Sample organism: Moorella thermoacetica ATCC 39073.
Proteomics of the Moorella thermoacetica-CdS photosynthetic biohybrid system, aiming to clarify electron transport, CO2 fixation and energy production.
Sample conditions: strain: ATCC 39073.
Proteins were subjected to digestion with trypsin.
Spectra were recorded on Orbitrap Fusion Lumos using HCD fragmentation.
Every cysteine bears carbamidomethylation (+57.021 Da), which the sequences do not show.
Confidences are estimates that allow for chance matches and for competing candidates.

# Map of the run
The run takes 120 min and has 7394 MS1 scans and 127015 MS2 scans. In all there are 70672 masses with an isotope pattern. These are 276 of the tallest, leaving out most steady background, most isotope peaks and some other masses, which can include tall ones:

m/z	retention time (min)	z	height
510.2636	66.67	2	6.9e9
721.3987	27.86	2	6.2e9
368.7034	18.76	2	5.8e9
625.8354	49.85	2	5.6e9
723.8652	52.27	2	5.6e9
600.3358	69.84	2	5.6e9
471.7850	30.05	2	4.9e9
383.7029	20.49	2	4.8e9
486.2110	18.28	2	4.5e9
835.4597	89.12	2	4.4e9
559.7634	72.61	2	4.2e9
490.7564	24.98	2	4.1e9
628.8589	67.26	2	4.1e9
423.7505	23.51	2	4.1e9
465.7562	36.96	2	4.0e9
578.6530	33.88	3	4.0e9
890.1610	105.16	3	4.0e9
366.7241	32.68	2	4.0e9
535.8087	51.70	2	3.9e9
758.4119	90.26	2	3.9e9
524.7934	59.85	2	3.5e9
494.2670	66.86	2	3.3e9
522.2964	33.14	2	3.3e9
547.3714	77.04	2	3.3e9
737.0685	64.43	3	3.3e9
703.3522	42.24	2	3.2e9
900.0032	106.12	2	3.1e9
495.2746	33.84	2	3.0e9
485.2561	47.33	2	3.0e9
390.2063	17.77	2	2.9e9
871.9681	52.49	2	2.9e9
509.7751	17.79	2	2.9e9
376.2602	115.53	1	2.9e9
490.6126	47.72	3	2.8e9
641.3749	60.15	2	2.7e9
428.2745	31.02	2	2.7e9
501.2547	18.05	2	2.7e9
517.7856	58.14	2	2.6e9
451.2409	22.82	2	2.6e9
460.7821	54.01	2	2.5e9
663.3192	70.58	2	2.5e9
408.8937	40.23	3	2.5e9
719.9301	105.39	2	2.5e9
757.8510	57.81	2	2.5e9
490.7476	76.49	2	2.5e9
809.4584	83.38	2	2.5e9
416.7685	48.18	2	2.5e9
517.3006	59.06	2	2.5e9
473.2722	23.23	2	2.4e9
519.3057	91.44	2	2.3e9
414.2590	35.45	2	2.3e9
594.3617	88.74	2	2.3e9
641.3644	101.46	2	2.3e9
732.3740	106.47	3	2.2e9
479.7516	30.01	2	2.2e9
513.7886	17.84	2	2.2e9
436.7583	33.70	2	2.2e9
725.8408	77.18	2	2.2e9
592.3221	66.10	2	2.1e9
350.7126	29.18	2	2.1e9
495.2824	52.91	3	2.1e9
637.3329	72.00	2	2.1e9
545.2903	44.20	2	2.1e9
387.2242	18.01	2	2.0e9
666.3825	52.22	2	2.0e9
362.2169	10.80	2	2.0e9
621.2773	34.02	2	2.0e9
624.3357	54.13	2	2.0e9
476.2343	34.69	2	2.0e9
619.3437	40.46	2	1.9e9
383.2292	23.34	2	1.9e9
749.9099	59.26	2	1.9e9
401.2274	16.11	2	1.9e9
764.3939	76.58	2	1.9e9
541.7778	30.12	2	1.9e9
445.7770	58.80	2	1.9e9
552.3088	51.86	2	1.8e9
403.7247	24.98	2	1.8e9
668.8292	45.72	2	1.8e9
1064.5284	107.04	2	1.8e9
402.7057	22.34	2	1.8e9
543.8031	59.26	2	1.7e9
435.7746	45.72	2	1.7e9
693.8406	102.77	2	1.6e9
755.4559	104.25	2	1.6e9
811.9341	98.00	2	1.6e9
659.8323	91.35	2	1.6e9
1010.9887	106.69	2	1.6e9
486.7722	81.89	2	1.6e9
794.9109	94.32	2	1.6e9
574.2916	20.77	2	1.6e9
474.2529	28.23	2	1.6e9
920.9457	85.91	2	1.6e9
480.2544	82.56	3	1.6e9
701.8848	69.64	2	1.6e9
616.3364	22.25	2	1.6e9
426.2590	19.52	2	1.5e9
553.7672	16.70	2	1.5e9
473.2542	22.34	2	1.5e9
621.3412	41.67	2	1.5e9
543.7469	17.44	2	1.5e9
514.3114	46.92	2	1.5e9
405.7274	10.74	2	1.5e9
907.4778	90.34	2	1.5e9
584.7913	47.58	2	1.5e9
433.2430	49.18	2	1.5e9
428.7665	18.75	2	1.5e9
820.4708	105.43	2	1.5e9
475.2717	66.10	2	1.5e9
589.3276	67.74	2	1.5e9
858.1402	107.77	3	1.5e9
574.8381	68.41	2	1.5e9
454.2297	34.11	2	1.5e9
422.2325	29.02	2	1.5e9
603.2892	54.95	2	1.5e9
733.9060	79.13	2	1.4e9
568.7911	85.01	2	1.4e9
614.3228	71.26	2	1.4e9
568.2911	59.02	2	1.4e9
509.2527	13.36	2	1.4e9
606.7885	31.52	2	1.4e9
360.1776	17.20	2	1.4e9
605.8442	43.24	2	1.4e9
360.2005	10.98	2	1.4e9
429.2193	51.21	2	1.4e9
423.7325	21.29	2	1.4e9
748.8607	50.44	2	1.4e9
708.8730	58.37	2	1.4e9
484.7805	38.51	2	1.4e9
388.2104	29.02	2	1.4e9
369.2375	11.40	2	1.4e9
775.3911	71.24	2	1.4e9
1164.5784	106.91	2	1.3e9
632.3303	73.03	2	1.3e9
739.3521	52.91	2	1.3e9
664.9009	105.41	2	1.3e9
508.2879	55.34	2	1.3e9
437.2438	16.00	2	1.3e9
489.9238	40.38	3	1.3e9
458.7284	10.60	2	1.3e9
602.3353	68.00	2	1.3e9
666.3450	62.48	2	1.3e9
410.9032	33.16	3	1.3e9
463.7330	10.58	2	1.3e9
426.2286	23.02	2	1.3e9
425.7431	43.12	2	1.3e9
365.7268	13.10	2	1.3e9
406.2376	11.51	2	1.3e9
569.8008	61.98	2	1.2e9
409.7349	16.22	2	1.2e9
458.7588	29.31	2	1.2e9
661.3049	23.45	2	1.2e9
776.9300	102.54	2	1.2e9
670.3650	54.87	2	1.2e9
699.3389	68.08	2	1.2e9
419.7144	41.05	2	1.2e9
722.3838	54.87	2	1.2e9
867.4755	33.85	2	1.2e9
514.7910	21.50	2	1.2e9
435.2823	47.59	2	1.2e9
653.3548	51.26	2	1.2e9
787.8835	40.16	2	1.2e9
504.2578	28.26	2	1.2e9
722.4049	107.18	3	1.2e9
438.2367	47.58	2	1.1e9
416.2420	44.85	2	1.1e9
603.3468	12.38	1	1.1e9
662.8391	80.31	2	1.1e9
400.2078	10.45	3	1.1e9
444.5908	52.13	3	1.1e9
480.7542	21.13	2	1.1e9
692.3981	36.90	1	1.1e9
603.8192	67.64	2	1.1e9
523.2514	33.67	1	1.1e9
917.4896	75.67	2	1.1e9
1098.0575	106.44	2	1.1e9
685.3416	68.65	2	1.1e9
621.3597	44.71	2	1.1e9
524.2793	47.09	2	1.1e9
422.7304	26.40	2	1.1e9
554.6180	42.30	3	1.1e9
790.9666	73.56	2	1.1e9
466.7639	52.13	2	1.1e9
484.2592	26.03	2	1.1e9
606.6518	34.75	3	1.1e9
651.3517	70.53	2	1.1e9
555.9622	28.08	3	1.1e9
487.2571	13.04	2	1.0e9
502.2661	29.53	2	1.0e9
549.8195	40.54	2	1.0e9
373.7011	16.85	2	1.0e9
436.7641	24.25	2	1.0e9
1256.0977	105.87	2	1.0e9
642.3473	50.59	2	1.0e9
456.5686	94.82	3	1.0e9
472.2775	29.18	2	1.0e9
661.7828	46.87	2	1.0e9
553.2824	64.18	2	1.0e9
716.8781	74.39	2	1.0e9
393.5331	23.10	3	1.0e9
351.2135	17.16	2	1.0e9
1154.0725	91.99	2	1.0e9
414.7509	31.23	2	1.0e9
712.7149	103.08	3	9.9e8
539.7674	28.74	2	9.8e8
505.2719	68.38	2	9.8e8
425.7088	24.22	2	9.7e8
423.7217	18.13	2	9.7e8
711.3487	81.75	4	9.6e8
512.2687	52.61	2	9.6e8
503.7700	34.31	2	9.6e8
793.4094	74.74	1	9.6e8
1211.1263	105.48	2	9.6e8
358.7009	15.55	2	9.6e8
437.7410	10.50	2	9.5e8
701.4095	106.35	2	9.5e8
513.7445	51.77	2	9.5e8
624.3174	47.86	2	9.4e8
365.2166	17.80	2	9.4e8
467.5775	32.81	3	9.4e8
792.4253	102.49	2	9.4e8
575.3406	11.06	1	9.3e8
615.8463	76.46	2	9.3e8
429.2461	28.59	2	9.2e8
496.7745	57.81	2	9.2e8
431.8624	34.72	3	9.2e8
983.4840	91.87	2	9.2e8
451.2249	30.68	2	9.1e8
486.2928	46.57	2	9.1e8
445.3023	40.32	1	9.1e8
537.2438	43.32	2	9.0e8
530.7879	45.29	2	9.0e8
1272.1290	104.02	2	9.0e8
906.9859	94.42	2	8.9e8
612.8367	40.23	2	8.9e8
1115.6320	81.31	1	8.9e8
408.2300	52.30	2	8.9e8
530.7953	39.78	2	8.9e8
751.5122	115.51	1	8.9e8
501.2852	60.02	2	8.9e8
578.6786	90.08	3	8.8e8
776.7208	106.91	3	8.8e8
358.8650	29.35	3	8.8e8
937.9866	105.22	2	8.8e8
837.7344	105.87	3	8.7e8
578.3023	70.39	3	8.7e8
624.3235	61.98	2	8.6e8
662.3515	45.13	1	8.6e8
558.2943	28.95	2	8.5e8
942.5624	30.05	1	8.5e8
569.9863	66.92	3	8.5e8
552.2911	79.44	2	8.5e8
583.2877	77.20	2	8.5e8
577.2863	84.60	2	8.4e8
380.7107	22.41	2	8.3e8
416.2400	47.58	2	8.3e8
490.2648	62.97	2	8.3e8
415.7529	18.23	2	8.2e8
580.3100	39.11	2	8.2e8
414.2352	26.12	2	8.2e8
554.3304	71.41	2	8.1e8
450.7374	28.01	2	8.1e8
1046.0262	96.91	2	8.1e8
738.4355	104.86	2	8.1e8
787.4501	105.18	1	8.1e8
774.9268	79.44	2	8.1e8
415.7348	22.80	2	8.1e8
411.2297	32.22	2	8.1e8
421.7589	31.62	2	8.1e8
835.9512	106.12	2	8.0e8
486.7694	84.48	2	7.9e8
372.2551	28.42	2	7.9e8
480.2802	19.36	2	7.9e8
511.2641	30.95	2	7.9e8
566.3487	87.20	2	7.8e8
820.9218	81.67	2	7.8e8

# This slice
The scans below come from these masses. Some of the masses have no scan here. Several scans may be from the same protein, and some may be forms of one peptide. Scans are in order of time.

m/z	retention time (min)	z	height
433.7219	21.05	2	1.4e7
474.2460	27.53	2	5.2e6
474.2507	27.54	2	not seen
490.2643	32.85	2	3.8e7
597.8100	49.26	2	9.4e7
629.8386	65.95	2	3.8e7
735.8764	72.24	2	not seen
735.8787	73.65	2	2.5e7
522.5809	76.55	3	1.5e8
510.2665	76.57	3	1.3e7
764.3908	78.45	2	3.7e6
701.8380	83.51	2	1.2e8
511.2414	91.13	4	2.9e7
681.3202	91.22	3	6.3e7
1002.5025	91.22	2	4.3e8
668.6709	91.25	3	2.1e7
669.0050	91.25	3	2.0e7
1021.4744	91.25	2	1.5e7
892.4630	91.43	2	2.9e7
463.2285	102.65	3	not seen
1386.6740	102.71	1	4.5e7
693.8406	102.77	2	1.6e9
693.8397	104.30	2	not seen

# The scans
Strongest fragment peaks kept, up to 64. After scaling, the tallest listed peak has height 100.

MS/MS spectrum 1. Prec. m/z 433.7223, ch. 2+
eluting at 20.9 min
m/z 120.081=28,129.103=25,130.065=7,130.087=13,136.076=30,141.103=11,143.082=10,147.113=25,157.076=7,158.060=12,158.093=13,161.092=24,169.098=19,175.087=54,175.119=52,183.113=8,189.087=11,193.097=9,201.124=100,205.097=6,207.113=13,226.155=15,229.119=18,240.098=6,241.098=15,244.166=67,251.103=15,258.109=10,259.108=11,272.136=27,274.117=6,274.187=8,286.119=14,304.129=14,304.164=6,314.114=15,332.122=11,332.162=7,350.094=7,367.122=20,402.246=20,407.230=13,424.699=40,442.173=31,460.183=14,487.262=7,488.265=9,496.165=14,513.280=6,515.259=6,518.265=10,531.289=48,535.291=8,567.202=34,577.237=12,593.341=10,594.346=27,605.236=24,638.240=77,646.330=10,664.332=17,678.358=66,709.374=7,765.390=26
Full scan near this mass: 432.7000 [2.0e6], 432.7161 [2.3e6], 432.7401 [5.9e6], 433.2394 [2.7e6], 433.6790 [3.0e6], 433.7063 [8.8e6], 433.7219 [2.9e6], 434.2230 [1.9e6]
Annotated peaks: imm(F) = 120.08, y1-NH3 = 158.09, a2 = 161.09, y1 = 175.12, b2 = 189.09, y2 = 274.19, y3 = 402.25, y4-H2O = 513.28, y4 = 531.29, y5 = 678.36, y6 = 765.39
Best match: TSFEQVR
Confidence: 99%
Protein: Glutamate synthase (NADPH) GltB2 subunit (Moth_1179, Q2RJ96)

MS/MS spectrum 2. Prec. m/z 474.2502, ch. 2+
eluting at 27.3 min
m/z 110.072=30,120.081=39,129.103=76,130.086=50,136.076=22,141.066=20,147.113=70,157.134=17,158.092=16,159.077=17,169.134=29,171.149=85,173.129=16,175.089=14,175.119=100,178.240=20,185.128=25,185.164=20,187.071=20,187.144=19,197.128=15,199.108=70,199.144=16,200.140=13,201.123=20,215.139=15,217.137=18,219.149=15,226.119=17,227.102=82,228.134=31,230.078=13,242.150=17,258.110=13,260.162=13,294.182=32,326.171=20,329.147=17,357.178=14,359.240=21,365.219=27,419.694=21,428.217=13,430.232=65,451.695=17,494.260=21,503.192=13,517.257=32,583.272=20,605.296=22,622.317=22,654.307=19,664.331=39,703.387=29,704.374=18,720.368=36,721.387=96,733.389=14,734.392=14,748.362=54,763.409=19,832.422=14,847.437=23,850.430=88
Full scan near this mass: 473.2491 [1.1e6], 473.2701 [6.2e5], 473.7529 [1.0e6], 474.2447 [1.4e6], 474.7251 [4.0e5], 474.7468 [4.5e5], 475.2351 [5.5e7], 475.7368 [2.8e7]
Annotated peaks: imm(F) = 120.08, y1-H2O = 129.10, y1-NH3 = 130.09, y1 = 147.11, a2 = 199.11, b2 = 227.10, y2 = 294.18, b3 = 326.17, int QEA = 329.15, int EVQ = 357.18, y3 = 365.22, int VQEA = 428.22, y4 = 494.26, b5 = 583.27, y5-NH3 = 605.30, y5 = 622.32, b6 = 654.31, y6 = 721.39, y7-H2O = 832.42, y7 = 850.43
Best match: PEVQEAFK
Confidence: 90%
Protein: Glutamate synthase (NADPH) GltB2 subunit (Moth_1179, Q2RJ96)

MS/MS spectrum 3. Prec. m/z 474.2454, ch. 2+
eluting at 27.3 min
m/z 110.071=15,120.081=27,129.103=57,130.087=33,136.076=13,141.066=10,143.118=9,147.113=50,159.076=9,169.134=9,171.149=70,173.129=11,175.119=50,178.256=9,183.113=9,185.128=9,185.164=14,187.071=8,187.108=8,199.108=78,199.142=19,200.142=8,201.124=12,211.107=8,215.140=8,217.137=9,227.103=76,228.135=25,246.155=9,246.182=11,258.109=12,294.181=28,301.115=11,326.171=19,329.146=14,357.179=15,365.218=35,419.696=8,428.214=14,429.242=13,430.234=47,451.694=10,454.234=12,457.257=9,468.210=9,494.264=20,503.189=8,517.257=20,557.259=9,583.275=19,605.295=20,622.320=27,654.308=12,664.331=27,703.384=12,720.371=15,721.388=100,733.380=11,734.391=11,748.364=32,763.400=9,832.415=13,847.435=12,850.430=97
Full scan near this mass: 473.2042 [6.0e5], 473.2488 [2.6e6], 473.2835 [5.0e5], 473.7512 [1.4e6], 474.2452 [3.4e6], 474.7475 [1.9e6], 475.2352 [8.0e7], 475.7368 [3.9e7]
The same precursor as scan 2 and at about the same time. The peaks in common include that scan's b6, y1, y2, y3, y4, y5, y6 and y7.
Annotated peaks: imm(F) = 120.08, y1-H2O = 129.10, y1-NH3 = 130.09, y1 = 147.11, a2 = 199.11, b2 = 227.10, int VQ = 228.14, int QE = 258.11, y2 = 294.18, b3 = 326.17, int QEA = 329.15, int EVQ = 357.18, y3 = 365.22, int VQEA = 428.21, b4 = 454.23, y4 = 494.26, b5 = 583.28, y5-NH3 = 605.30, y5 = 622.32, b6 = 654.31, y6-H2O = 703.38, y6 = 721.39, y7-H2O = 832.42, y7 = 850.43
Best match: PEVQEAFK
Confidence: 99%
Protein: Glutamate synthase (NADPH) GltB2 subunit (Moth_1179, Q2RJ96)

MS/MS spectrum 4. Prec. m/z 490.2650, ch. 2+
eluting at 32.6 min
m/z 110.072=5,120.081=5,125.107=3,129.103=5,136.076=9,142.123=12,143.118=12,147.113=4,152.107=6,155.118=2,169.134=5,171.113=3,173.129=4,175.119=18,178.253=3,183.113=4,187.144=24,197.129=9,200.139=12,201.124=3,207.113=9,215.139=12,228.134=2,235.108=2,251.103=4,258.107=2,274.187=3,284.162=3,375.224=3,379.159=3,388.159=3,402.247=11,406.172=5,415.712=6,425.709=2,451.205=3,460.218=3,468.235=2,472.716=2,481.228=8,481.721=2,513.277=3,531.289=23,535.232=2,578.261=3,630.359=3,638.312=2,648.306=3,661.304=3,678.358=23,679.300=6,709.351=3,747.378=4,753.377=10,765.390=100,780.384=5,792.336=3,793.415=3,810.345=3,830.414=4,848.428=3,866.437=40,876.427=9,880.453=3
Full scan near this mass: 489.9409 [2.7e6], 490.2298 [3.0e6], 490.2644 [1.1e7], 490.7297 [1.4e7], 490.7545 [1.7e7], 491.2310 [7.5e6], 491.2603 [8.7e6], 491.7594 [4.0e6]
Against scan 1, the neutral mass is about 113.09 Da heavier. Shared peaks include scan 1's y1, y2, y3, y4, y5 and y6.
Annotated peaks: imm(F) = 120.08, y1 = 175.12, a2 = 187.14, b2-H2O = 197.13, int QV-CO = 200.14, int SF-CO = 207.11, b2 = 215.14, int QV = 228.13, int SF = 235.11, int EQ = 258.11, y2 = 274.19, b3-H2O = 284.16, y3 = 402.25, y4-H2O = 513.28, y4 = 531.29, y5 = 678.36, y6-H2O = 747.38, y6 = 765.39, y7-H2O = 848.43, y7 = 866.44
Best match: LTSFEQVR
Confidence: 99%
Protein: Glutamate synthase (NADPH) GltB2 subunit (Moth_1179, Q2RJ96)

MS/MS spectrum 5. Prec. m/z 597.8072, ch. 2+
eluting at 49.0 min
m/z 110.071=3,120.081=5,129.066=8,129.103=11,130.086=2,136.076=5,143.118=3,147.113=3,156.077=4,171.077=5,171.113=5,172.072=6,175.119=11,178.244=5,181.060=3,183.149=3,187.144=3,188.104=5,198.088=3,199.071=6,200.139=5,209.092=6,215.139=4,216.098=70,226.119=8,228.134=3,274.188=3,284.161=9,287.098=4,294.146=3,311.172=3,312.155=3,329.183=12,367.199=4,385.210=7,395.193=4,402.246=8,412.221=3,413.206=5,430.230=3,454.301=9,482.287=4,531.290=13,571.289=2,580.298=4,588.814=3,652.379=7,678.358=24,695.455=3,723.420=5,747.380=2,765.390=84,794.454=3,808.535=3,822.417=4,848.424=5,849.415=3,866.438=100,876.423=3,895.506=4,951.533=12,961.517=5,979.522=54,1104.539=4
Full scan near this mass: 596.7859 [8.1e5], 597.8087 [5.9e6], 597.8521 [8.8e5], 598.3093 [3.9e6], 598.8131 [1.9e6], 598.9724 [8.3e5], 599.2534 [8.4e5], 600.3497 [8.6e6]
Relative to scan 4, this peptide measures about 215.08 Da heavier. The peaks in common include that scan's y1, y2, y3, y4, y5, y6 and y7. Moved by the same mass: that scan's b2 to 430.23 (b4 here).
Annotated peaks: imm(F) = 120.08, y1 = 175.12, int LT-CO = 187.14, a2 = 188.10, b2-H2O = 198.09, b2-NH3 = 199.07, int NL-CO = 200.14, int LT = 215.14, b2 = 216.10, int NL = 228.13, y2 = 274.19, b3-H2O = 311.17, b3-NH3 = 312.16, b3 = 329.18, y3 = 402.25, b4-H2O = 412.22, b4-NH3 = 413.21, b4 = 430.23, y4 = 531.29, y5 = 678.36, y6-H2O = 747.38, y6 = 765.39, y7-H2O = 848.42, y7-NH3 = 849.42, y7 = 866.44, y8-H2O = 961.52, y8 = 979.52
Best match: TNLTSFEQVR
Confidence: 99%
Protein: Glutamate synthase (NADPH) GltB2 subunit (Moth_1179, Q2RJ96)

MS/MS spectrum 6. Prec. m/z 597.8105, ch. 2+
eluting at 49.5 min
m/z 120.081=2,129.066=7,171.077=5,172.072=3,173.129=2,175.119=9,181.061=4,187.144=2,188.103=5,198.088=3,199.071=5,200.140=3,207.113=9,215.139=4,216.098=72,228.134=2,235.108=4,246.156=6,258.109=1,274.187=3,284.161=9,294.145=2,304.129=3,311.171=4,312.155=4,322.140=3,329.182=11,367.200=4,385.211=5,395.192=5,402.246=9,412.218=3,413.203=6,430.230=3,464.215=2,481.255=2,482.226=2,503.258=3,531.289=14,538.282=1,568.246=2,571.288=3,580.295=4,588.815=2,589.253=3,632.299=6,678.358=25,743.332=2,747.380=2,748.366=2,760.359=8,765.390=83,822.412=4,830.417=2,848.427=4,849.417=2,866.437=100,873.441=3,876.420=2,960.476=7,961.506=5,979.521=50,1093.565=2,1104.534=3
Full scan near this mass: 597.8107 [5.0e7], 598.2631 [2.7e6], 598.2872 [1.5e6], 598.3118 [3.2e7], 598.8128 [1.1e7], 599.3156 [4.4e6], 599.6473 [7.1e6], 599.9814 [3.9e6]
Same precursor as scan 5 and at about the same time. Shared peaks include scan 5's y1, y2, y3, y4, y5, y6, y7 and y8.
Annotated peaks: imm(F) = 120.08, y1 = 175.12, int LT-CO = 187.14, a2 = 188.10, b2-H2O = 198.09, b2-NH3 = 199.07, int NL-CO = 200.14, int SF-CO = 207.11, int LT = 215.14, b2 = 216.10, int NL = 228.13, int SF = 235.11, int EQ = 258.11, y2 = 274.19, b3-H2O = 311.17, b3-NH3 = 312.16, b3 = 329.18, y3 = 402.25, b4-H2O = 412.22, b4-NH3 = 413.20, b4 = 430.23, y8-H2O²⁺ = 481.26, y4 = 531.29, y9-H2O²⁺ = 538.28, y5 = 678.36, y6-H2O = 747.38, y6-NH3 = 748.37, y6 = 765.39, y7-H2O = 848.43, y7-NH3 = 849.42, y7 = 866.44, y8-H2O = 961.51, y8 = 979.52, y9 = 1093.57
Best match: TNLTSFEQVR
Confidence: 99%
Protein: Glutamate synthase (NADPH) GltB2 subunit (Moth_1179, Q2RJ96)

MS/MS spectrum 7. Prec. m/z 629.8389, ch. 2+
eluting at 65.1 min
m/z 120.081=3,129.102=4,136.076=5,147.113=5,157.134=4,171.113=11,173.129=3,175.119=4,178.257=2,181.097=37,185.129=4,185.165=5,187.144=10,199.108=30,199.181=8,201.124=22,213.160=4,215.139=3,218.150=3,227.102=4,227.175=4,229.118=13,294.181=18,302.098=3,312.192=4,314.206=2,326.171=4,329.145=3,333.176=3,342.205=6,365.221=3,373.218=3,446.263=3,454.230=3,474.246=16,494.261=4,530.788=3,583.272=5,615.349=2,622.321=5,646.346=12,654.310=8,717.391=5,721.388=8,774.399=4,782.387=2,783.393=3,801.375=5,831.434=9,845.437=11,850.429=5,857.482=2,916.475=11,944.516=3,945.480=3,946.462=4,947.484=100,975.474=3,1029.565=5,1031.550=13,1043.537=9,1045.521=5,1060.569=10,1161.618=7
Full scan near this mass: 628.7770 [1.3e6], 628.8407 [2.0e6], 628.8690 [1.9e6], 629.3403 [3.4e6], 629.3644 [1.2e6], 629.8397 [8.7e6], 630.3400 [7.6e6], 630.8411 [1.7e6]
Compared with scan 2, this peptide measures about 311.18 Da heavier. Recurring here: that scan's y1, y2, y3, y4, y5, y6 and y7.
Annotated peaks: imm(F) = 120.08, y1-H2O = 129.10, y1 = 147.11, a2 = 171.11, b2-H2O = 181.10, int TI-CO = 187.14, b2 = 199.11, int EV-CO = 201.12, int TI = 215.14, int PE = 227.10, int EV = 229.12, y2 = 294.18, b3 = 312.19, int PEV = 326.17, int QEA = 329.15, y3 = 365.22, int PEVQ = 454.23, y8²⁺ = 474.25, y4 = 494.26, y9²⁺ = 530.79, int PEVQE = 583.27, y5 = 622.32, int PEVQEA = 654.31, y6 = 721.39, y7 = 850.43, y8 = 947.48, y9-NH3 = 1043.54, y9 = 1060.57, y10 = 1161.62
Best match: PTIPEVQEAFK
Confidence: 99%
Protein: Glutamate synthase (NADPH) GltB2 subunit (Moth_1179, Q2RJ96)

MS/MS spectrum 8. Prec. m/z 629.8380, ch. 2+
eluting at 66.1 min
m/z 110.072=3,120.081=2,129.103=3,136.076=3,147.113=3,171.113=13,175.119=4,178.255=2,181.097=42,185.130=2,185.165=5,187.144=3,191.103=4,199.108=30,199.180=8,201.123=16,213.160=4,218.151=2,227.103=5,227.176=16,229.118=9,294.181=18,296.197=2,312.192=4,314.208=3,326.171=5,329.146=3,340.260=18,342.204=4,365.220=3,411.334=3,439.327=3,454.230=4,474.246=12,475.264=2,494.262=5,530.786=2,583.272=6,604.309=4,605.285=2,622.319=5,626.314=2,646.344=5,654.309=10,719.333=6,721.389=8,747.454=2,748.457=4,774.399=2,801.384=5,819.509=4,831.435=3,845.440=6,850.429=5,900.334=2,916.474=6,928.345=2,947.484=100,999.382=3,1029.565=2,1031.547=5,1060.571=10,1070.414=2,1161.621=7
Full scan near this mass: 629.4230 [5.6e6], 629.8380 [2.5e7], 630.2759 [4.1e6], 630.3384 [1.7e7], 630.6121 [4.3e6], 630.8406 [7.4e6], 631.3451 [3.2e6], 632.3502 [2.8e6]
The same precursor as scan 7. Shared peaks include scan 7's y5, y6, y7, y8, y8²⁺, y9, y9²⁺ and y10.
Annotated peaks: imm(F) = 120.08, y1-H2O = 129.10, y1 = 147.11, a2 = 171.11, b2-H2O = 181.10, b2 = 199.11, int EV-CO = 201.12, int PE = 227.10, int EV = 229.12, y2 = 294.18, b3 = 312.19, int PEV = 326.17, int QEA = 329.15, y3 = 365.22, int PEVQ = 454.23, y8²⁺ = 474.25, y4 = 494.26, y9²⁺ = 530.79, int PEVQE = 583.27, y5-H2O = 604.31, y5 = 622.32, int PEVQEA = 654.31, y6 = 721.39, y7 = 850.43, y8 = 947.48, y9 = 1060.57, y10 = 1161.62
Best match: PTIPEVQEAFK
Confidence: 99%
Protein: Glutamate synthase (NADPH) GltB2 subunit (Moth_1179, Q2RJ96)

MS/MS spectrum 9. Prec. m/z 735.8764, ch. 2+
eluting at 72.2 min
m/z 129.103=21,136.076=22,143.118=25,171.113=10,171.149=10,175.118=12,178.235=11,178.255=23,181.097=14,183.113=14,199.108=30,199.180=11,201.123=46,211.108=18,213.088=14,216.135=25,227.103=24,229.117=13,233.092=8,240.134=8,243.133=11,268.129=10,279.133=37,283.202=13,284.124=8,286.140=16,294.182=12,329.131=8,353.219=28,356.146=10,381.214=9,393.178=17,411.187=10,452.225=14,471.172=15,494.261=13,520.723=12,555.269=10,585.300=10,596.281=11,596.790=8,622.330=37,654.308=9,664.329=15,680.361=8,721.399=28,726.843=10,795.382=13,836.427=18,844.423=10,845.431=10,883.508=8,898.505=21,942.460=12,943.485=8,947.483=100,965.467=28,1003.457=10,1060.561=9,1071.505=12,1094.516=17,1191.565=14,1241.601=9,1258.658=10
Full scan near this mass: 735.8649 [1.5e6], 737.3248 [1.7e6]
Against scan 7, the neutral mass is about 212.08 Da heavier. Shared peaks include scan 7's y2, y4, y5, y6, y8 and y9. Moved by the same mass: scan 7's b2 to 411.19 (b4 here).
Annotated peaks: y1-H2O = 129.10, b2 = 213.09, y2 = 294.18, b4-H2O = 393.18, b4 = 411.19, y4 = 494.26, y5 = 622.33, int PEVQEA = 654.31, y6 = 721.40, y8 = 947.48, y9 = 1060.56, y11 = 1258.66
Best match: PDPTIPEVQEAFK
Confidence: 99%
Protein: Glutamate synthase (NADPH) GltB2 subunit (Moth_1179, Q2RJ96)

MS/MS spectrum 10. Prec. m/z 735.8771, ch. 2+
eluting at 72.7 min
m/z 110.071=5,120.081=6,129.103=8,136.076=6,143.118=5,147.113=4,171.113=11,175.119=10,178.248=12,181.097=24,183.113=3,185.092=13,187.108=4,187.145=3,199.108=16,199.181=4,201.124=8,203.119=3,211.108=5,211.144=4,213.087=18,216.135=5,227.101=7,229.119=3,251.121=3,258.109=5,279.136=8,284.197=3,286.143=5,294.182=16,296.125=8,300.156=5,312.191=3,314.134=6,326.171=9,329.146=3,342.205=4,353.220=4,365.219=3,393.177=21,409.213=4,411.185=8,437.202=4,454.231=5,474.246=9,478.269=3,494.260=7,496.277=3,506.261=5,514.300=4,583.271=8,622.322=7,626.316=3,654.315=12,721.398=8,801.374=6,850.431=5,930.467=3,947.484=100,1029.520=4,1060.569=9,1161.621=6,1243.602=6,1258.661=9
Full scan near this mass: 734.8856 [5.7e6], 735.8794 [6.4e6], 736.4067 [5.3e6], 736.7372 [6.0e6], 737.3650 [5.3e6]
Same precursor as scan 9 and at about the same time. Recurring here: scan 9's b2, b4, y2, y4, y5, y8, y9 and y11.
Annotated peaks: imm(F) = 120.08, y1-H2O = 129.10, y1 = 147.11, int PT-CO = 171.11, int PT-H2O = 181.10, a2 = 185.09, int PT = 199.11, int EV-CO = 201.12, int EV-H2O = 211.11, int IP = 211.14, b2 = 213.09, int PE = 227.10, int EV = 229.12, int QE = 258.11, y2 = 294.18, int DPT-H2O = 296.13, int PTI = 312.19, int DPT = 314.13, int PEV = 326.17, int QEA = 329.15, y3 = 365.22, b4-H2O = 393.18, b4 = 411.19, int PEVQ = 454.23, y8²⁺ = 474.25, y4 = 494.26, b5-H2O = 506.26, int PEVQE = 583.27, y5 = 622.32, y7 = 850.43, y8 = 947.48, y9 = 1060.57, y10 = 1161.62, y11 = 1258.66
Best match: PDPTIPEVQEAFK
Confidence: 99%
Protein: Glutamate synthase (NADPH) GltB2 subunit (Moth_1179, Q2RJ96)

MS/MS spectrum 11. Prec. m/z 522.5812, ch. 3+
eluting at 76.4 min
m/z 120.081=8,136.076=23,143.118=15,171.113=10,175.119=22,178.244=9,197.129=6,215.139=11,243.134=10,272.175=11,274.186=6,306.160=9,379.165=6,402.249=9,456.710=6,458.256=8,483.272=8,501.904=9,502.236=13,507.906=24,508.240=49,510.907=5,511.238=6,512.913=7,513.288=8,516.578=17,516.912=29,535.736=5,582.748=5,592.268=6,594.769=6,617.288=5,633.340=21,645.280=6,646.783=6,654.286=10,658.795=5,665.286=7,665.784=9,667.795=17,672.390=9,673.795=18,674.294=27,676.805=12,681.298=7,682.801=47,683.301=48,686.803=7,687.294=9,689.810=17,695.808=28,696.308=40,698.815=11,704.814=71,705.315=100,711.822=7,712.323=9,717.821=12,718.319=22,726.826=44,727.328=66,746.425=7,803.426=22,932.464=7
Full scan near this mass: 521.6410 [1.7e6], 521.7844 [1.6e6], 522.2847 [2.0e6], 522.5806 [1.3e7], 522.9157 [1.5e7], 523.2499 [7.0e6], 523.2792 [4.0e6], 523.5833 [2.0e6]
Annotated peaks: none
Best match: none found

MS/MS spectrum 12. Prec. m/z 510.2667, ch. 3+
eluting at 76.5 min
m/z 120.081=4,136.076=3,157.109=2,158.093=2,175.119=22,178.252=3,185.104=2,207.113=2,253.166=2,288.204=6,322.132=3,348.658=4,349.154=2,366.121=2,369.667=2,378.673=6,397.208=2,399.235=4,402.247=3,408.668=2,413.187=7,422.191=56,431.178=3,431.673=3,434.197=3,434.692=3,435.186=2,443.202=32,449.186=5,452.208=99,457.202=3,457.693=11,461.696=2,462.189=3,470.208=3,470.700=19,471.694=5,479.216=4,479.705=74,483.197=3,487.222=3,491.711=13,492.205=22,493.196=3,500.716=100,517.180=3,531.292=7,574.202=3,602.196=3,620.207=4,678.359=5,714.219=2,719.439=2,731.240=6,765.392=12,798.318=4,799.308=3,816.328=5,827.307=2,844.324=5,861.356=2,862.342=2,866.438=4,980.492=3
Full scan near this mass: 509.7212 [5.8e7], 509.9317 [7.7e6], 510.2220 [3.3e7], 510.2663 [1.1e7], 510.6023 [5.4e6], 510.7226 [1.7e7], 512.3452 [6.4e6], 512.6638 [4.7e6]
Annotated peaks: imm(F) = 120.08, imm(Y) = 136.08, y1-H2O = 157.11, y1-NH3 = 158.09, y1 = 175.12, y3 = 402.25, y4 = 531.29, y5 = 678.36, y6 = 765.39, y7 = 866.44
Best match: LGYTNLTSFEQVR at M+1
Confidence: 90%
Protein: Glutamate synthase (NADPH) GltB2 subunit (Moth_1179, Q2RJ96)

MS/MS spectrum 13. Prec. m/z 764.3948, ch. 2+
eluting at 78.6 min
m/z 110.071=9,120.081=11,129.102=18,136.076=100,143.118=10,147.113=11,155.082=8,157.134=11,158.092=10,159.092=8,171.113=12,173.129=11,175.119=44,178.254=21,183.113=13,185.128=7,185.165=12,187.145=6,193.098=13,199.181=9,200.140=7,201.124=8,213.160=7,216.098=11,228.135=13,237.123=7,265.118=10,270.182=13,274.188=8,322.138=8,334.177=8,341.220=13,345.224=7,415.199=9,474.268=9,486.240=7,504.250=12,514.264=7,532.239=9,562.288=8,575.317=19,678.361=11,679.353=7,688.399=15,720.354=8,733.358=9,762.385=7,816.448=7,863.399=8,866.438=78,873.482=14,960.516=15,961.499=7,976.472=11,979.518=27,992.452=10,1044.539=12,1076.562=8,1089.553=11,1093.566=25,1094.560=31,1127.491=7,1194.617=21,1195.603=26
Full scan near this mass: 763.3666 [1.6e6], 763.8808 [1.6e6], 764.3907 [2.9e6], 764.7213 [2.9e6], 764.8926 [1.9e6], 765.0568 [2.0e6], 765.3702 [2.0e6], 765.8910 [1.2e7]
Relative to scan 6, this peptide measures about 333.17 Da heavier. Recurring here: that scan's y1, y2, y5, y7, y8 and y9.
Annotated peaks: imm(F) = 120.08, imm(Y) = 136.08, a2 = 143.12, y1-NH3 = 158.09, b2 = 171.11, y1 = 175.12, int NL-CO = 200.14, int TN = 216.10, int NL = 228.14, int YT-CO = 237.12, int YT = 265.12, y2 = 274.19, int GYT = 322.14, b3 = 334.18, int FEQV = 504.25, y4-NH3 = 514.26, b5-NH3 = 532.24, y5 = 678.36, y7 = 866.44, y8 = 979.52, y9 = 1093.57, y9 M+1 = 1094.56, y10 = 1194.62
Best match: LGYTNLTSFEQVR
Confidence: 99%
Protein: Glutamate synthase (NADPH) GltB2 subunit (Moth_1179, Q2RJ96)

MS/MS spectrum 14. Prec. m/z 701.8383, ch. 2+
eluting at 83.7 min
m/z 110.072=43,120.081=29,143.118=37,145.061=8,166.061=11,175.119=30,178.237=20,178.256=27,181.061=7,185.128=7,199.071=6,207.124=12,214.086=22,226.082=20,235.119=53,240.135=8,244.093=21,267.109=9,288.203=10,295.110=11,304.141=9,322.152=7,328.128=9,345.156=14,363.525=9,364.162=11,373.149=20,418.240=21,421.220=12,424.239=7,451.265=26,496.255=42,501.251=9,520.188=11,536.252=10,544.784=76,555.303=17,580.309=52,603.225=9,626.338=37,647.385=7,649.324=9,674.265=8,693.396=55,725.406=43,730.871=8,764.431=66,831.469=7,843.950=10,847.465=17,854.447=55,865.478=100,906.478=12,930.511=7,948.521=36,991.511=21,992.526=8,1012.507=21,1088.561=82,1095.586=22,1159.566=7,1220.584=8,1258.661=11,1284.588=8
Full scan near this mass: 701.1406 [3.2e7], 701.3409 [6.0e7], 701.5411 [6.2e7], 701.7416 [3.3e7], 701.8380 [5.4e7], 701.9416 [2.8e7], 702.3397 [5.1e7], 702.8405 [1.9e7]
Annotated peaks: imm(F) = 120.08, y1 = 175.12, b2-H2O = 226.08, b2 = 244.09, y2 = 288.20, b3-H2O = 373.15, y7-H2O²⁺ = 424.24, y3 = 451.27, b4-H2O = 520.19, y4 = 580.31, y5 = 693.40, y6 = 764.43, y7-H2O = 847.47, y7 = 865.48, y8-CH4SO = 948.52, y8 = 1012.51, y9-CH4SO = 1095.59
Best match: ENFM[+15.9949]TAIEYLR
Confidence: 99%
Protein: Glutamate synthase (NADPH) GltB2 subunit (Moth_1179, Q2RJ96)

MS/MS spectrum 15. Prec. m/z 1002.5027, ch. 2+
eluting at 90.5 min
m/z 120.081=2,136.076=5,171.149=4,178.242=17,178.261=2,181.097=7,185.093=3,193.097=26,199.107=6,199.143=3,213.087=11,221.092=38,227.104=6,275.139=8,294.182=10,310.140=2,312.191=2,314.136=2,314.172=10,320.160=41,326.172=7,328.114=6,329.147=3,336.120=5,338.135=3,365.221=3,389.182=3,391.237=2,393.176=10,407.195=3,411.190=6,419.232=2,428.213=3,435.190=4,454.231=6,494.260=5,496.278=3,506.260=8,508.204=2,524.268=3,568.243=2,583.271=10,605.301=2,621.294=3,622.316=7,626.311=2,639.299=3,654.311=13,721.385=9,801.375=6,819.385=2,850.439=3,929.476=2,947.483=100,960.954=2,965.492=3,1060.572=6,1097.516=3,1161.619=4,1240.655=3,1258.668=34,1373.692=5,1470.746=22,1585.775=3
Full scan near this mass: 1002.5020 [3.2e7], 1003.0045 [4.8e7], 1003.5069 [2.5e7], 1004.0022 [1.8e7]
Relative to scan 10, the neutral mass is about 533.25 Da heavier. The peaks in common include that scan's y3, y4, y5, y7, y8, y9, y10 and y11.
Annotated peaks: imm(F) = 120.08, imm(Y) = 136.08, int VV-CO = 171.15, int PT-H2O = 181.10, int DP-CO = 185.09, a2 = 193.10, int PT = 199.11, int VV = 199.14, int DP = 213.09, b2 = 221.09, int PE = 227.10, y2 = 294.18, int PDP = 310.14, int PTI = 312.19, int DPT = 314.14, int VVD = 314.17, b3 = 320.16, int PEV = 326.17, int DPD = 328.11, int QEA = 329.15, y3 = 365.22, a4 = 391.24, int PDPT = 411.19, b4 = 419.23, int VQEA = 428.21, int PEVQ = 454.23, y4 = 494.26, int PDPTI = 524.27, int PEVQE = 583.27, y5-NH3 = 605.30, y5 = 622.32, int PEVQEA = 654.31, y6 = 721.39, y7 = 850.44, y8-H2O = 929.48, y8 = 947.48, y17-NH3²⁺ = 965.49, y9 = 1060.57, y10 = 1161.62, y11-H2O = 1240.66, y11 = 1258.67, y12 = 1373.69, y13 = 1470.75, y14 = 1585.78
Best match: GYVVDPDPTIPEVQEAFK
Confidence: 99%
Protein: Glutamate synthase (NADPH) GltB2 subunit (Moth_1179, Q2RJ96)

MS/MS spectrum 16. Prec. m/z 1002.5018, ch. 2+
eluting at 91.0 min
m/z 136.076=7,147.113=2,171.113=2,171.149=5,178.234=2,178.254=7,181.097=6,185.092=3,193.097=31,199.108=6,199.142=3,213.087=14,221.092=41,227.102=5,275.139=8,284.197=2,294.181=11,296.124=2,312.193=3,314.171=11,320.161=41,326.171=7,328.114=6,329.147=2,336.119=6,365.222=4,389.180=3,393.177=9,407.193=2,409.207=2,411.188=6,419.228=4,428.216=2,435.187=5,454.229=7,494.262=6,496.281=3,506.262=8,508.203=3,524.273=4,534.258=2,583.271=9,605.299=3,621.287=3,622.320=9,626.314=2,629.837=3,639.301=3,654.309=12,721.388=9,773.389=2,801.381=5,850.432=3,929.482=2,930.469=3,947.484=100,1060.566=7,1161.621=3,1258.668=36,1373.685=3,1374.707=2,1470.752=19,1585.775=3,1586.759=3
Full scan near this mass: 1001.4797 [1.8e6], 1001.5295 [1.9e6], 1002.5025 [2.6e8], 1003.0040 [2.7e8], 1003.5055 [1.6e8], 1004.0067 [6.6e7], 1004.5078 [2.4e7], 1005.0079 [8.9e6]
Same precursor as scan 15. Shared peaks include scan 15's y7, y8, y9, y10, y11, y12, y13 and y14.
Annotated peaks: imm(Y) = 136.08, y1 = 147.11, int PT-CO = 171.11, int VV-CO = 171.15, int PT-H2O = 181.10, int DP-CO = 185.09, a2 = 193.10, int PT = 199.11, int VV = 199.14, int DP = 213.09, b2 = 221.09, int PE = 227.10, y2 = 294.18, int PTI = 312.19, int VVD = 314.17, b3 = 320.16, int PEV = 326.17, int DPD = 328.11, int QEA = 329.15, y3 = 365.22, int PDPT = 411.19, b4 = 419.23, int VQEA = 428.22, int PEVQ = 454.23, y4 = 494.26, a5 = 506.26, int PDPTI = 524.27, b5 = 534.26, int PEVQE = 583.27, y5-NH3 = 605.30, y5 = 622.32, y11²⁺ = 629.84, int PEVQEA = 654.31, y6 = 721.39, y7 = 850.43, y8 = 947.48, y9 = 1060.57, y10 = 1161.62, y11 = 1258.67, y12 = 1373.69, y13 = 1470.75, y14 = 1585.78
Best match: GYVVDPDPTIPEVQEAFK
Confidence: 99%
Protein: Glutamate synthase (NADPH) GltB2 subunit (Moth_1179, Q2RJ96)

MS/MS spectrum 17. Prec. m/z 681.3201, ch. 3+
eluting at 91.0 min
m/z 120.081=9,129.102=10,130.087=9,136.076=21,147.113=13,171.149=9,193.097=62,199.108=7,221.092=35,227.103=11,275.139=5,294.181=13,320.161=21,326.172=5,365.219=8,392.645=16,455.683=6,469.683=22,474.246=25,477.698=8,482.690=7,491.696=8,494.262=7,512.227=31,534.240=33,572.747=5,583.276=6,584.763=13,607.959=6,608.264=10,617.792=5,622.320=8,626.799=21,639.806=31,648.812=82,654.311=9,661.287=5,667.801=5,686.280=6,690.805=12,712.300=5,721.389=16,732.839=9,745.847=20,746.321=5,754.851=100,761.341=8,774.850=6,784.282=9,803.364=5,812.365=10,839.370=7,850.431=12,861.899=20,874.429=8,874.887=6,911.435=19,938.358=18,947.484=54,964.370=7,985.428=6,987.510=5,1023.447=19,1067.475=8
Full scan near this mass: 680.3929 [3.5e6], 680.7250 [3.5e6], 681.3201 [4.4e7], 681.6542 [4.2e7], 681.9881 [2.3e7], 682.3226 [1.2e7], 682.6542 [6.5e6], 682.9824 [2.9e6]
Compared with scan 15, the neutral mass is about 37.95 Da heavier. Shared peaks include that scan's b3, y2, y3, y4, y5, y6, y7 and y8.
Annotated peaks: imm(F) = 120.08, y1-H2O = 129.10, y1-NH3 = 130.09, imm(Y) = 136.08, y1 = 147.11, a2 = 193.10, int PT = 199.11, b2 = 221.09, int PE = 227.10, y2 = 294.18, b3 = 320.16, int PEV = 326.17, y3 = 365.22, y8²⁺ = 474.25, y4 = 494.26, int PEVQE = 583.28, y16³⁺ = 607.96, y5 = 622.32, int PEVQEA = 654.31, y6 = 721.39, y13-H2O²⁺ = 745.85, y13²⁺ = 754.85, b7 = 784.28, y14-H2O²⁺ = 803.36, y14²⁺ = 812.37, y7 = 850.43, y15²⁺ = 861.90, y16²⁺ = 911.44, y8 = 947.48, b9-H2O = 964.37
Best match: GYVVDPDPTIPEVQEAFK with a calcium ion in place of two protons (+37.947 Da); the site is not settled
Confidence: 90%
Protein: Glutamate synthase (NADPH) GltB2 subunit (Moth_1179, Q2RJ96)

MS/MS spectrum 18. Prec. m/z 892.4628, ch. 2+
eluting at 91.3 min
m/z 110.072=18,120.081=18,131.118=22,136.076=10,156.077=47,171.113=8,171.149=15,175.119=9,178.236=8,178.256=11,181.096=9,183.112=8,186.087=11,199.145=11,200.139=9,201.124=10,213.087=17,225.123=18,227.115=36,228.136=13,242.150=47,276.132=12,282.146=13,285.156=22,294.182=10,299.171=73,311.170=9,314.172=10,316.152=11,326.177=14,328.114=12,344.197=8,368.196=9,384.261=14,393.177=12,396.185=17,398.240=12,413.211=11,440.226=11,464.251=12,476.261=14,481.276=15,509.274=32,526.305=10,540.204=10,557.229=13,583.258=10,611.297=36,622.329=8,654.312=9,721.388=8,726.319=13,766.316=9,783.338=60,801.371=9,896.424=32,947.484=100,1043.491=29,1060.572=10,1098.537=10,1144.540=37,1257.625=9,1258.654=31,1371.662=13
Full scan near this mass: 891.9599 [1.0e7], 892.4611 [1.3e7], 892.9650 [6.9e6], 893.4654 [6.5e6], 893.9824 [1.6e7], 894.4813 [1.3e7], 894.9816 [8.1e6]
Compared with scan 16, the neutral mass is about 220.08 Da lighter. Shared peaks include that scan's y2, y6, y8 and y9. Moved by the same mass: scan 16's b4 to 199.15 (b2 here), b5 to 314.17 (b3 here).
Annotated peaks: imm(F) = 120.08, a2 = 171.15, b2 = 199.15, y2 = 294.18, b3 = 314.17, y6 = 721.39, y8 = 947.48, y9 = 1060.57
Best match: VVDPDPTIPEVQEAFK
Confidence: 99%
Protein: Glutamate synthase (NADPH) GltB2 subunit (Moth_1179, Q2RJ96)

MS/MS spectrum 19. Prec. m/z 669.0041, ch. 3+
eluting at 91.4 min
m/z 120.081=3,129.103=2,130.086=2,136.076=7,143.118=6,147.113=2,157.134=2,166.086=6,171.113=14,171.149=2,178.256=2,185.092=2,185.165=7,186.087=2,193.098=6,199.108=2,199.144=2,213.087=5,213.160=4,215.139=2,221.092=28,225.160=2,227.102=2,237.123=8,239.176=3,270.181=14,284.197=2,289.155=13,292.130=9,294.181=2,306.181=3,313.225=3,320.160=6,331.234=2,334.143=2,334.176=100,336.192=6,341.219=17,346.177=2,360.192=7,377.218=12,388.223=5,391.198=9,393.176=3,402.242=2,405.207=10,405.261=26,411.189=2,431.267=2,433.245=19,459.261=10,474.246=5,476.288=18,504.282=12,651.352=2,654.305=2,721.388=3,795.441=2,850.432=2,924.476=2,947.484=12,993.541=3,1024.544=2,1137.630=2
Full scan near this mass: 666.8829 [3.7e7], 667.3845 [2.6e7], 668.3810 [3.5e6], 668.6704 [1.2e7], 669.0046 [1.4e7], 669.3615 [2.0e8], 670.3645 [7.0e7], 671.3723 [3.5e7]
Annotated peaks: imm(F) = 120.08, y1-H2O = 129.10, y1-NH3 = 130.09, imm(Y) = 136.08, y1 = 147.11, a2 = 193.10, b2 = 221.09, y2 = 294.18, b3 = 320.16, y8²⁺ = 474.25, y6 = 721.39, y7 = 850.43, y8 = 947.48
Best match: GYVVDPDPTIPEVQEAFK at M+1
Confidence: 90%
Protein: Glutamate synthase (NADPH) GltB2 subunit (Moth_1179, Q2RJ96)

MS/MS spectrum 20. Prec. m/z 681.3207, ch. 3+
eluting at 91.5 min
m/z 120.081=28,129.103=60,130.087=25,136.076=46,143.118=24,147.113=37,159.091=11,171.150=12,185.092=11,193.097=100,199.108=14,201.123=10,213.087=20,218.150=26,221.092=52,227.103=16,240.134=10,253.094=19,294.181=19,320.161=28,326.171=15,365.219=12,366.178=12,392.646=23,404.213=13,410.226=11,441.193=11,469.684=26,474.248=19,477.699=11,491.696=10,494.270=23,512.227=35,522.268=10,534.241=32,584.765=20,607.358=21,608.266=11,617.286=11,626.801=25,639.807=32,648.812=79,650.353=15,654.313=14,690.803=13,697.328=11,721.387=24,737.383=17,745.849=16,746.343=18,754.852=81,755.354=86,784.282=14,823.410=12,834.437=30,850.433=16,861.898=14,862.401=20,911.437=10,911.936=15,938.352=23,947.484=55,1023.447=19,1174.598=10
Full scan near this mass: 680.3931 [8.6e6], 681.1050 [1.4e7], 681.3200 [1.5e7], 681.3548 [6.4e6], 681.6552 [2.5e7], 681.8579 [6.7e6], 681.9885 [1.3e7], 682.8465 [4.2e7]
Same precursor as scan 17 and at about the same time. Recurring here: scan 17's y3, y6, y7, y8, y8²⁺, y13²⁺, y15²⁺ and y16²⁺.
Annotated peaks: imm(F) = 120.08, y1-H2O = 129.10, y1-NH3 = 130.09, imm(Y) = 136.08, y1 = 147.11, int DP-CO = 185.09, a2 = 193.10, int PT = 199.11, int DP = 213.09, b2 = 221.09, int PE = 227.10, y2 = 294.18, b3 = 320.16, int PEV = 326.17, y3 = 365.22, y8²⁺ = 474.25, int PEVQEA = 654.31, y6 = 721.39, y13-H2O²⁺ = 745.85, y13-NH3²⁺ = 746.34, y13²⁺ = 754.85, y13²⁺ M+1 = 755.35, b7 = 784.28, y7 = 850.43, y15²⁺ = 861.90, y15²⁺ M+1 = 862.40, y16²⁺ = 911.44, y16²⁺ M+1 = 911.94, y8 = 947.48
Best match: GYVVDPDPTIPEVQEAFK, carrying a calcium ion in place of two protons (+37.947 Da) at an undetermined site
Confidence: 90%
Protein: Glutamate synthase (NADPH) GltB2 subunit (Moth_1179, Q2RJ96)

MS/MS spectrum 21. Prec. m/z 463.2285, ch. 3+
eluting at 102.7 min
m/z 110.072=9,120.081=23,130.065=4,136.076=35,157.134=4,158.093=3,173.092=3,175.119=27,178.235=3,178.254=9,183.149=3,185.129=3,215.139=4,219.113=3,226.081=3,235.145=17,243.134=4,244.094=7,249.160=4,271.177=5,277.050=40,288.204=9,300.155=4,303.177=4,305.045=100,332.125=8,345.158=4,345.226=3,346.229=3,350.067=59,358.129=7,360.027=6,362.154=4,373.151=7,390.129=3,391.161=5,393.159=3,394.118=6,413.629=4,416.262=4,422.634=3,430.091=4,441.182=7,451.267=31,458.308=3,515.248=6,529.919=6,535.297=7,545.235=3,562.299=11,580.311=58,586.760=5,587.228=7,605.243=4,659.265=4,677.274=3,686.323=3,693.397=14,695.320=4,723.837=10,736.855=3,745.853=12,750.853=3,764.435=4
Annotated peaks: imm(F) = 120.08, imm(Y) = 136.08, y1-NH3 = 158.09, y1 = 175.12, b2-H2O = 226.08, b2 = 244.09, y2-NH3 = 271.18, y2 = 288.20, b3-H2O = 373.15, b3 = 391.16, int NFM = 393.16, y3 = 451.27, y4-H2O = 562.30, y4 = 580.31, b5-H2O = 605.24, y5 = 693.40, y6 = 764.44
Best match: ENFMTAIEYLR at M+1
Confidence: 99%
Protein: Glutamate synthase (NADPH) GltB2 subunit (Moth_1179, Q2RJ96)

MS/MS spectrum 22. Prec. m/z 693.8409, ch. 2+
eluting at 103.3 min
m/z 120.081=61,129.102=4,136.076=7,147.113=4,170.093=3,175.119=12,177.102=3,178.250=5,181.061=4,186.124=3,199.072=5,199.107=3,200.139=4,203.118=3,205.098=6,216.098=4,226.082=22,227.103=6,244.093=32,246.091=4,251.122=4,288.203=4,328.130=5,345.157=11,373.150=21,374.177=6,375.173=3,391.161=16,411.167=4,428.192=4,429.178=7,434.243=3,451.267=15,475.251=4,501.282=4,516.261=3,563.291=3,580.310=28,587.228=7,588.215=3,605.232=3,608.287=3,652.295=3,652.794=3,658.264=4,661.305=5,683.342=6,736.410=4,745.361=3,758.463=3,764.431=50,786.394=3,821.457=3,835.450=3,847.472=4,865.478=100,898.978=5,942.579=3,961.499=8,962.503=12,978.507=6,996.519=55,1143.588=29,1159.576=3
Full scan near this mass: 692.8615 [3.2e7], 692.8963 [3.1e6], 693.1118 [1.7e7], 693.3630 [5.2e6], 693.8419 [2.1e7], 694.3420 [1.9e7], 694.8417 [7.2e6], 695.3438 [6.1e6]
Compared with scan 14, the neutral mass is about 15.99 Da lighter. Recurring here: that scan's b2, y1, y2, y3, y4, y6 and y7. Shifted by that mass: scan 14's y8 to 996.52.
Annotated peaks: imm(F) = 120.08, imm(Y) = 136.08, y1 = 175.12, a2 = 216.10, b2-H2O = 226.08, b2 = 244.09, y2 = 288.20, b3-H2O = 373.15, b3 = 391.16, y3-NH3 = 434.24, y3 = 451.27, y4 = 580.31, y6 = 764.43, y7-H2O = 847.47, y7 = 865.48, y8-H2O = 978.51, y8 = 996.52, y9 = 1143.59
Best match: ENFMTAIEYLR
Confidence: 99%
Protein: Glutamate synthase (NADPH) GltB2 subunit (Moth_1179, Q2RJ96)

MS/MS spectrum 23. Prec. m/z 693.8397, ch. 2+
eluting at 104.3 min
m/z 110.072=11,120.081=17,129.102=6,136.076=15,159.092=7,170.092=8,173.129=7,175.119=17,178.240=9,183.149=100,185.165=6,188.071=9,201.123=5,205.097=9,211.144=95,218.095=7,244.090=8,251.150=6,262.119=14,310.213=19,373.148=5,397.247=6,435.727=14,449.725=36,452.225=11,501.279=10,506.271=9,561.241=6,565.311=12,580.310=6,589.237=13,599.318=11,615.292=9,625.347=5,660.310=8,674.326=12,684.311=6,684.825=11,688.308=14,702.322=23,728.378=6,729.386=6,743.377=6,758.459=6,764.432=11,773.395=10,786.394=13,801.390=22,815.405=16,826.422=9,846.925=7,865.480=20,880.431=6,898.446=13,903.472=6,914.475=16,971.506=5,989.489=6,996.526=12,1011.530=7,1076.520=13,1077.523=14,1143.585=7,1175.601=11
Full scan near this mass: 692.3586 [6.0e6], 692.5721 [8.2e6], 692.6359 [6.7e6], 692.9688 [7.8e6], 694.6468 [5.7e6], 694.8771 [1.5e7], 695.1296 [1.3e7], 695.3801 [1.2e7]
The same precursor as scan 22. The peaks in common include that scan's b2, y1, y4, y6, y7, y8 and y9.
Annotated peaks: imm(F) = 120.08, imm(Y) = 136.08, y1 = 175.12, b2 = 244.09, b3-H2O = 373.15, y4 = 580.31, y6 = 764.43, y7 = 865.48, y8 = 996.53, y9 = 1143.59
Best match: ENFMTAIEYLR
Confidence: 99%
Protein: Glutamate synthase (NADPH) GltB2 subunit (Moth_1179, Q2RJ96)

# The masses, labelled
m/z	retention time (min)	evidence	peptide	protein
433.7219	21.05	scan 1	TSFEQVR	Glutamate synthase (NADPH) GltB2 subunit (Q2RJ96)
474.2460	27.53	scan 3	PEVQEAFK	Glutamate synthase (NADPH) GltB2 subunit (Q2RJ96)
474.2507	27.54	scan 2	PEVQEAFK	Glutamate synthase (NADPH) GltB2 subunit (Q2RJ96)
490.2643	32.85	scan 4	LTSFEQVR	Glutamate synthase (NADPH) GltB2 subunit (Q2RJ96)
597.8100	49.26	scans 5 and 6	TNLTSFEQVR	Glutamate synthase (NADPH) GltB2 subunit (Q2RJ96)
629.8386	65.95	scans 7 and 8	PTIPEVQEAFK	Glutamate synthase (NADPH) GltB2 subunit (Q2RJ96)
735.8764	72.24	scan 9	PDPTIPEVQEAFK	Glutamate synthase (NADPH) GltB2 subunit (Q2RJ96)
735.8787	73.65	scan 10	PDPTIPEVQEAFK	Glutamate synthase (NADPH) GltB2 subunit (Q2RJ96)
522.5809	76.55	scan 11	unassigned	-
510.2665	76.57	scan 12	LGYTNLTSFEQVR at M+1	Glutamate synthase (NADPH) GltB2 subunit (Q2RJ96)
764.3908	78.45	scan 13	LGYTNLTSFEQVR	Glutamate synthase (NADPH) GltB2 subunit (Q2RJ96)
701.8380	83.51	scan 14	ENFM[+15.9949]TAIEYLR	Glutamate synthase (NADPH) GltB2 subunit (Q2RJ96)
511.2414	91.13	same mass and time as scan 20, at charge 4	GYVVDPDPTIPEVQEAFK with a calcium ion in place of two protons (+37.947 Da); the site is not settled	Glutamate synthase (NADPH) GltB2 subunit (Q2RJ96)
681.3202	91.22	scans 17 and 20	GYVVDPDPTIPEVQEAFK + a calcium ion in place of two protons (+37.947 Da) (site open)	Glutamate synthase (NADPH) GltB2 subunit (Q2RJ96)
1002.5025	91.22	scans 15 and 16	GYVVDPDPTIPEVQEAFK	Glutamate synthase (NADPH) GltB2 subunit (Q2RJ96)
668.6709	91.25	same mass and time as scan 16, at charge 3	GYVVDPDPTIPEVQEAFK	Glutamate synthase (NADPH) GltB2 subunit (Q2RJ96)
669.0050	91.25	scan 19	GYVVDPDPTIPEVQEAFK at M+1	Glutamate synthase (NADPH) GltB2 subunit (Q2RJ96)
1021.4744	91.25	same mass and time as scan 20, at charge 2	GYVVDPDPTIPEVQEAFK, carrying a calcium ion in place of two protons (+37.947 Da) at an undetermined site	Glutamate synthase (NADPH) GltB2 subunit (Q2RJ96)
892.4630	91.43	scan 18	VVDPDPTIPEVQEAFK	Glutamate synthase (NADPH) GltB2 subunit (Q2RJ96)
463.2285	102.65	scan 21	ENFMTAIEYLR at M+1	Glutamate synthase (NADPH) GltB2 subunit (Q2RJ96)
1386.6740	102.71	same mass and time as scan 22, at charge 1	ENFMTAIEYLR	Glutamate synthase (NADPH) GltB2 subunit (Q2RJ96)
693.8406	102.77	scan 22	ENFMTAIEYLR	Glutamate synthase (NADPH) GltB2 subunit (Q2RJ96)
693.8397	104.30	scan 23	ENFMTAIEYLR	Glutamate synthase (NADPH) GltB2 subunit (Q2RJ96)

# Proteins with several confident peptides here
- Scans 1, 2, 3, 4, 5, 6, 7, 8, 9, 10, 12, 13, 14, 15, 16, 17, 18, 19, 20, 21, 22 and 23: 10 peptides of Glutamate synthase (NADPH) GltB2 subunit (Moth_1179, Q2RJ96). These scans cover residues 249-266 and 279-302 of its 546 residues.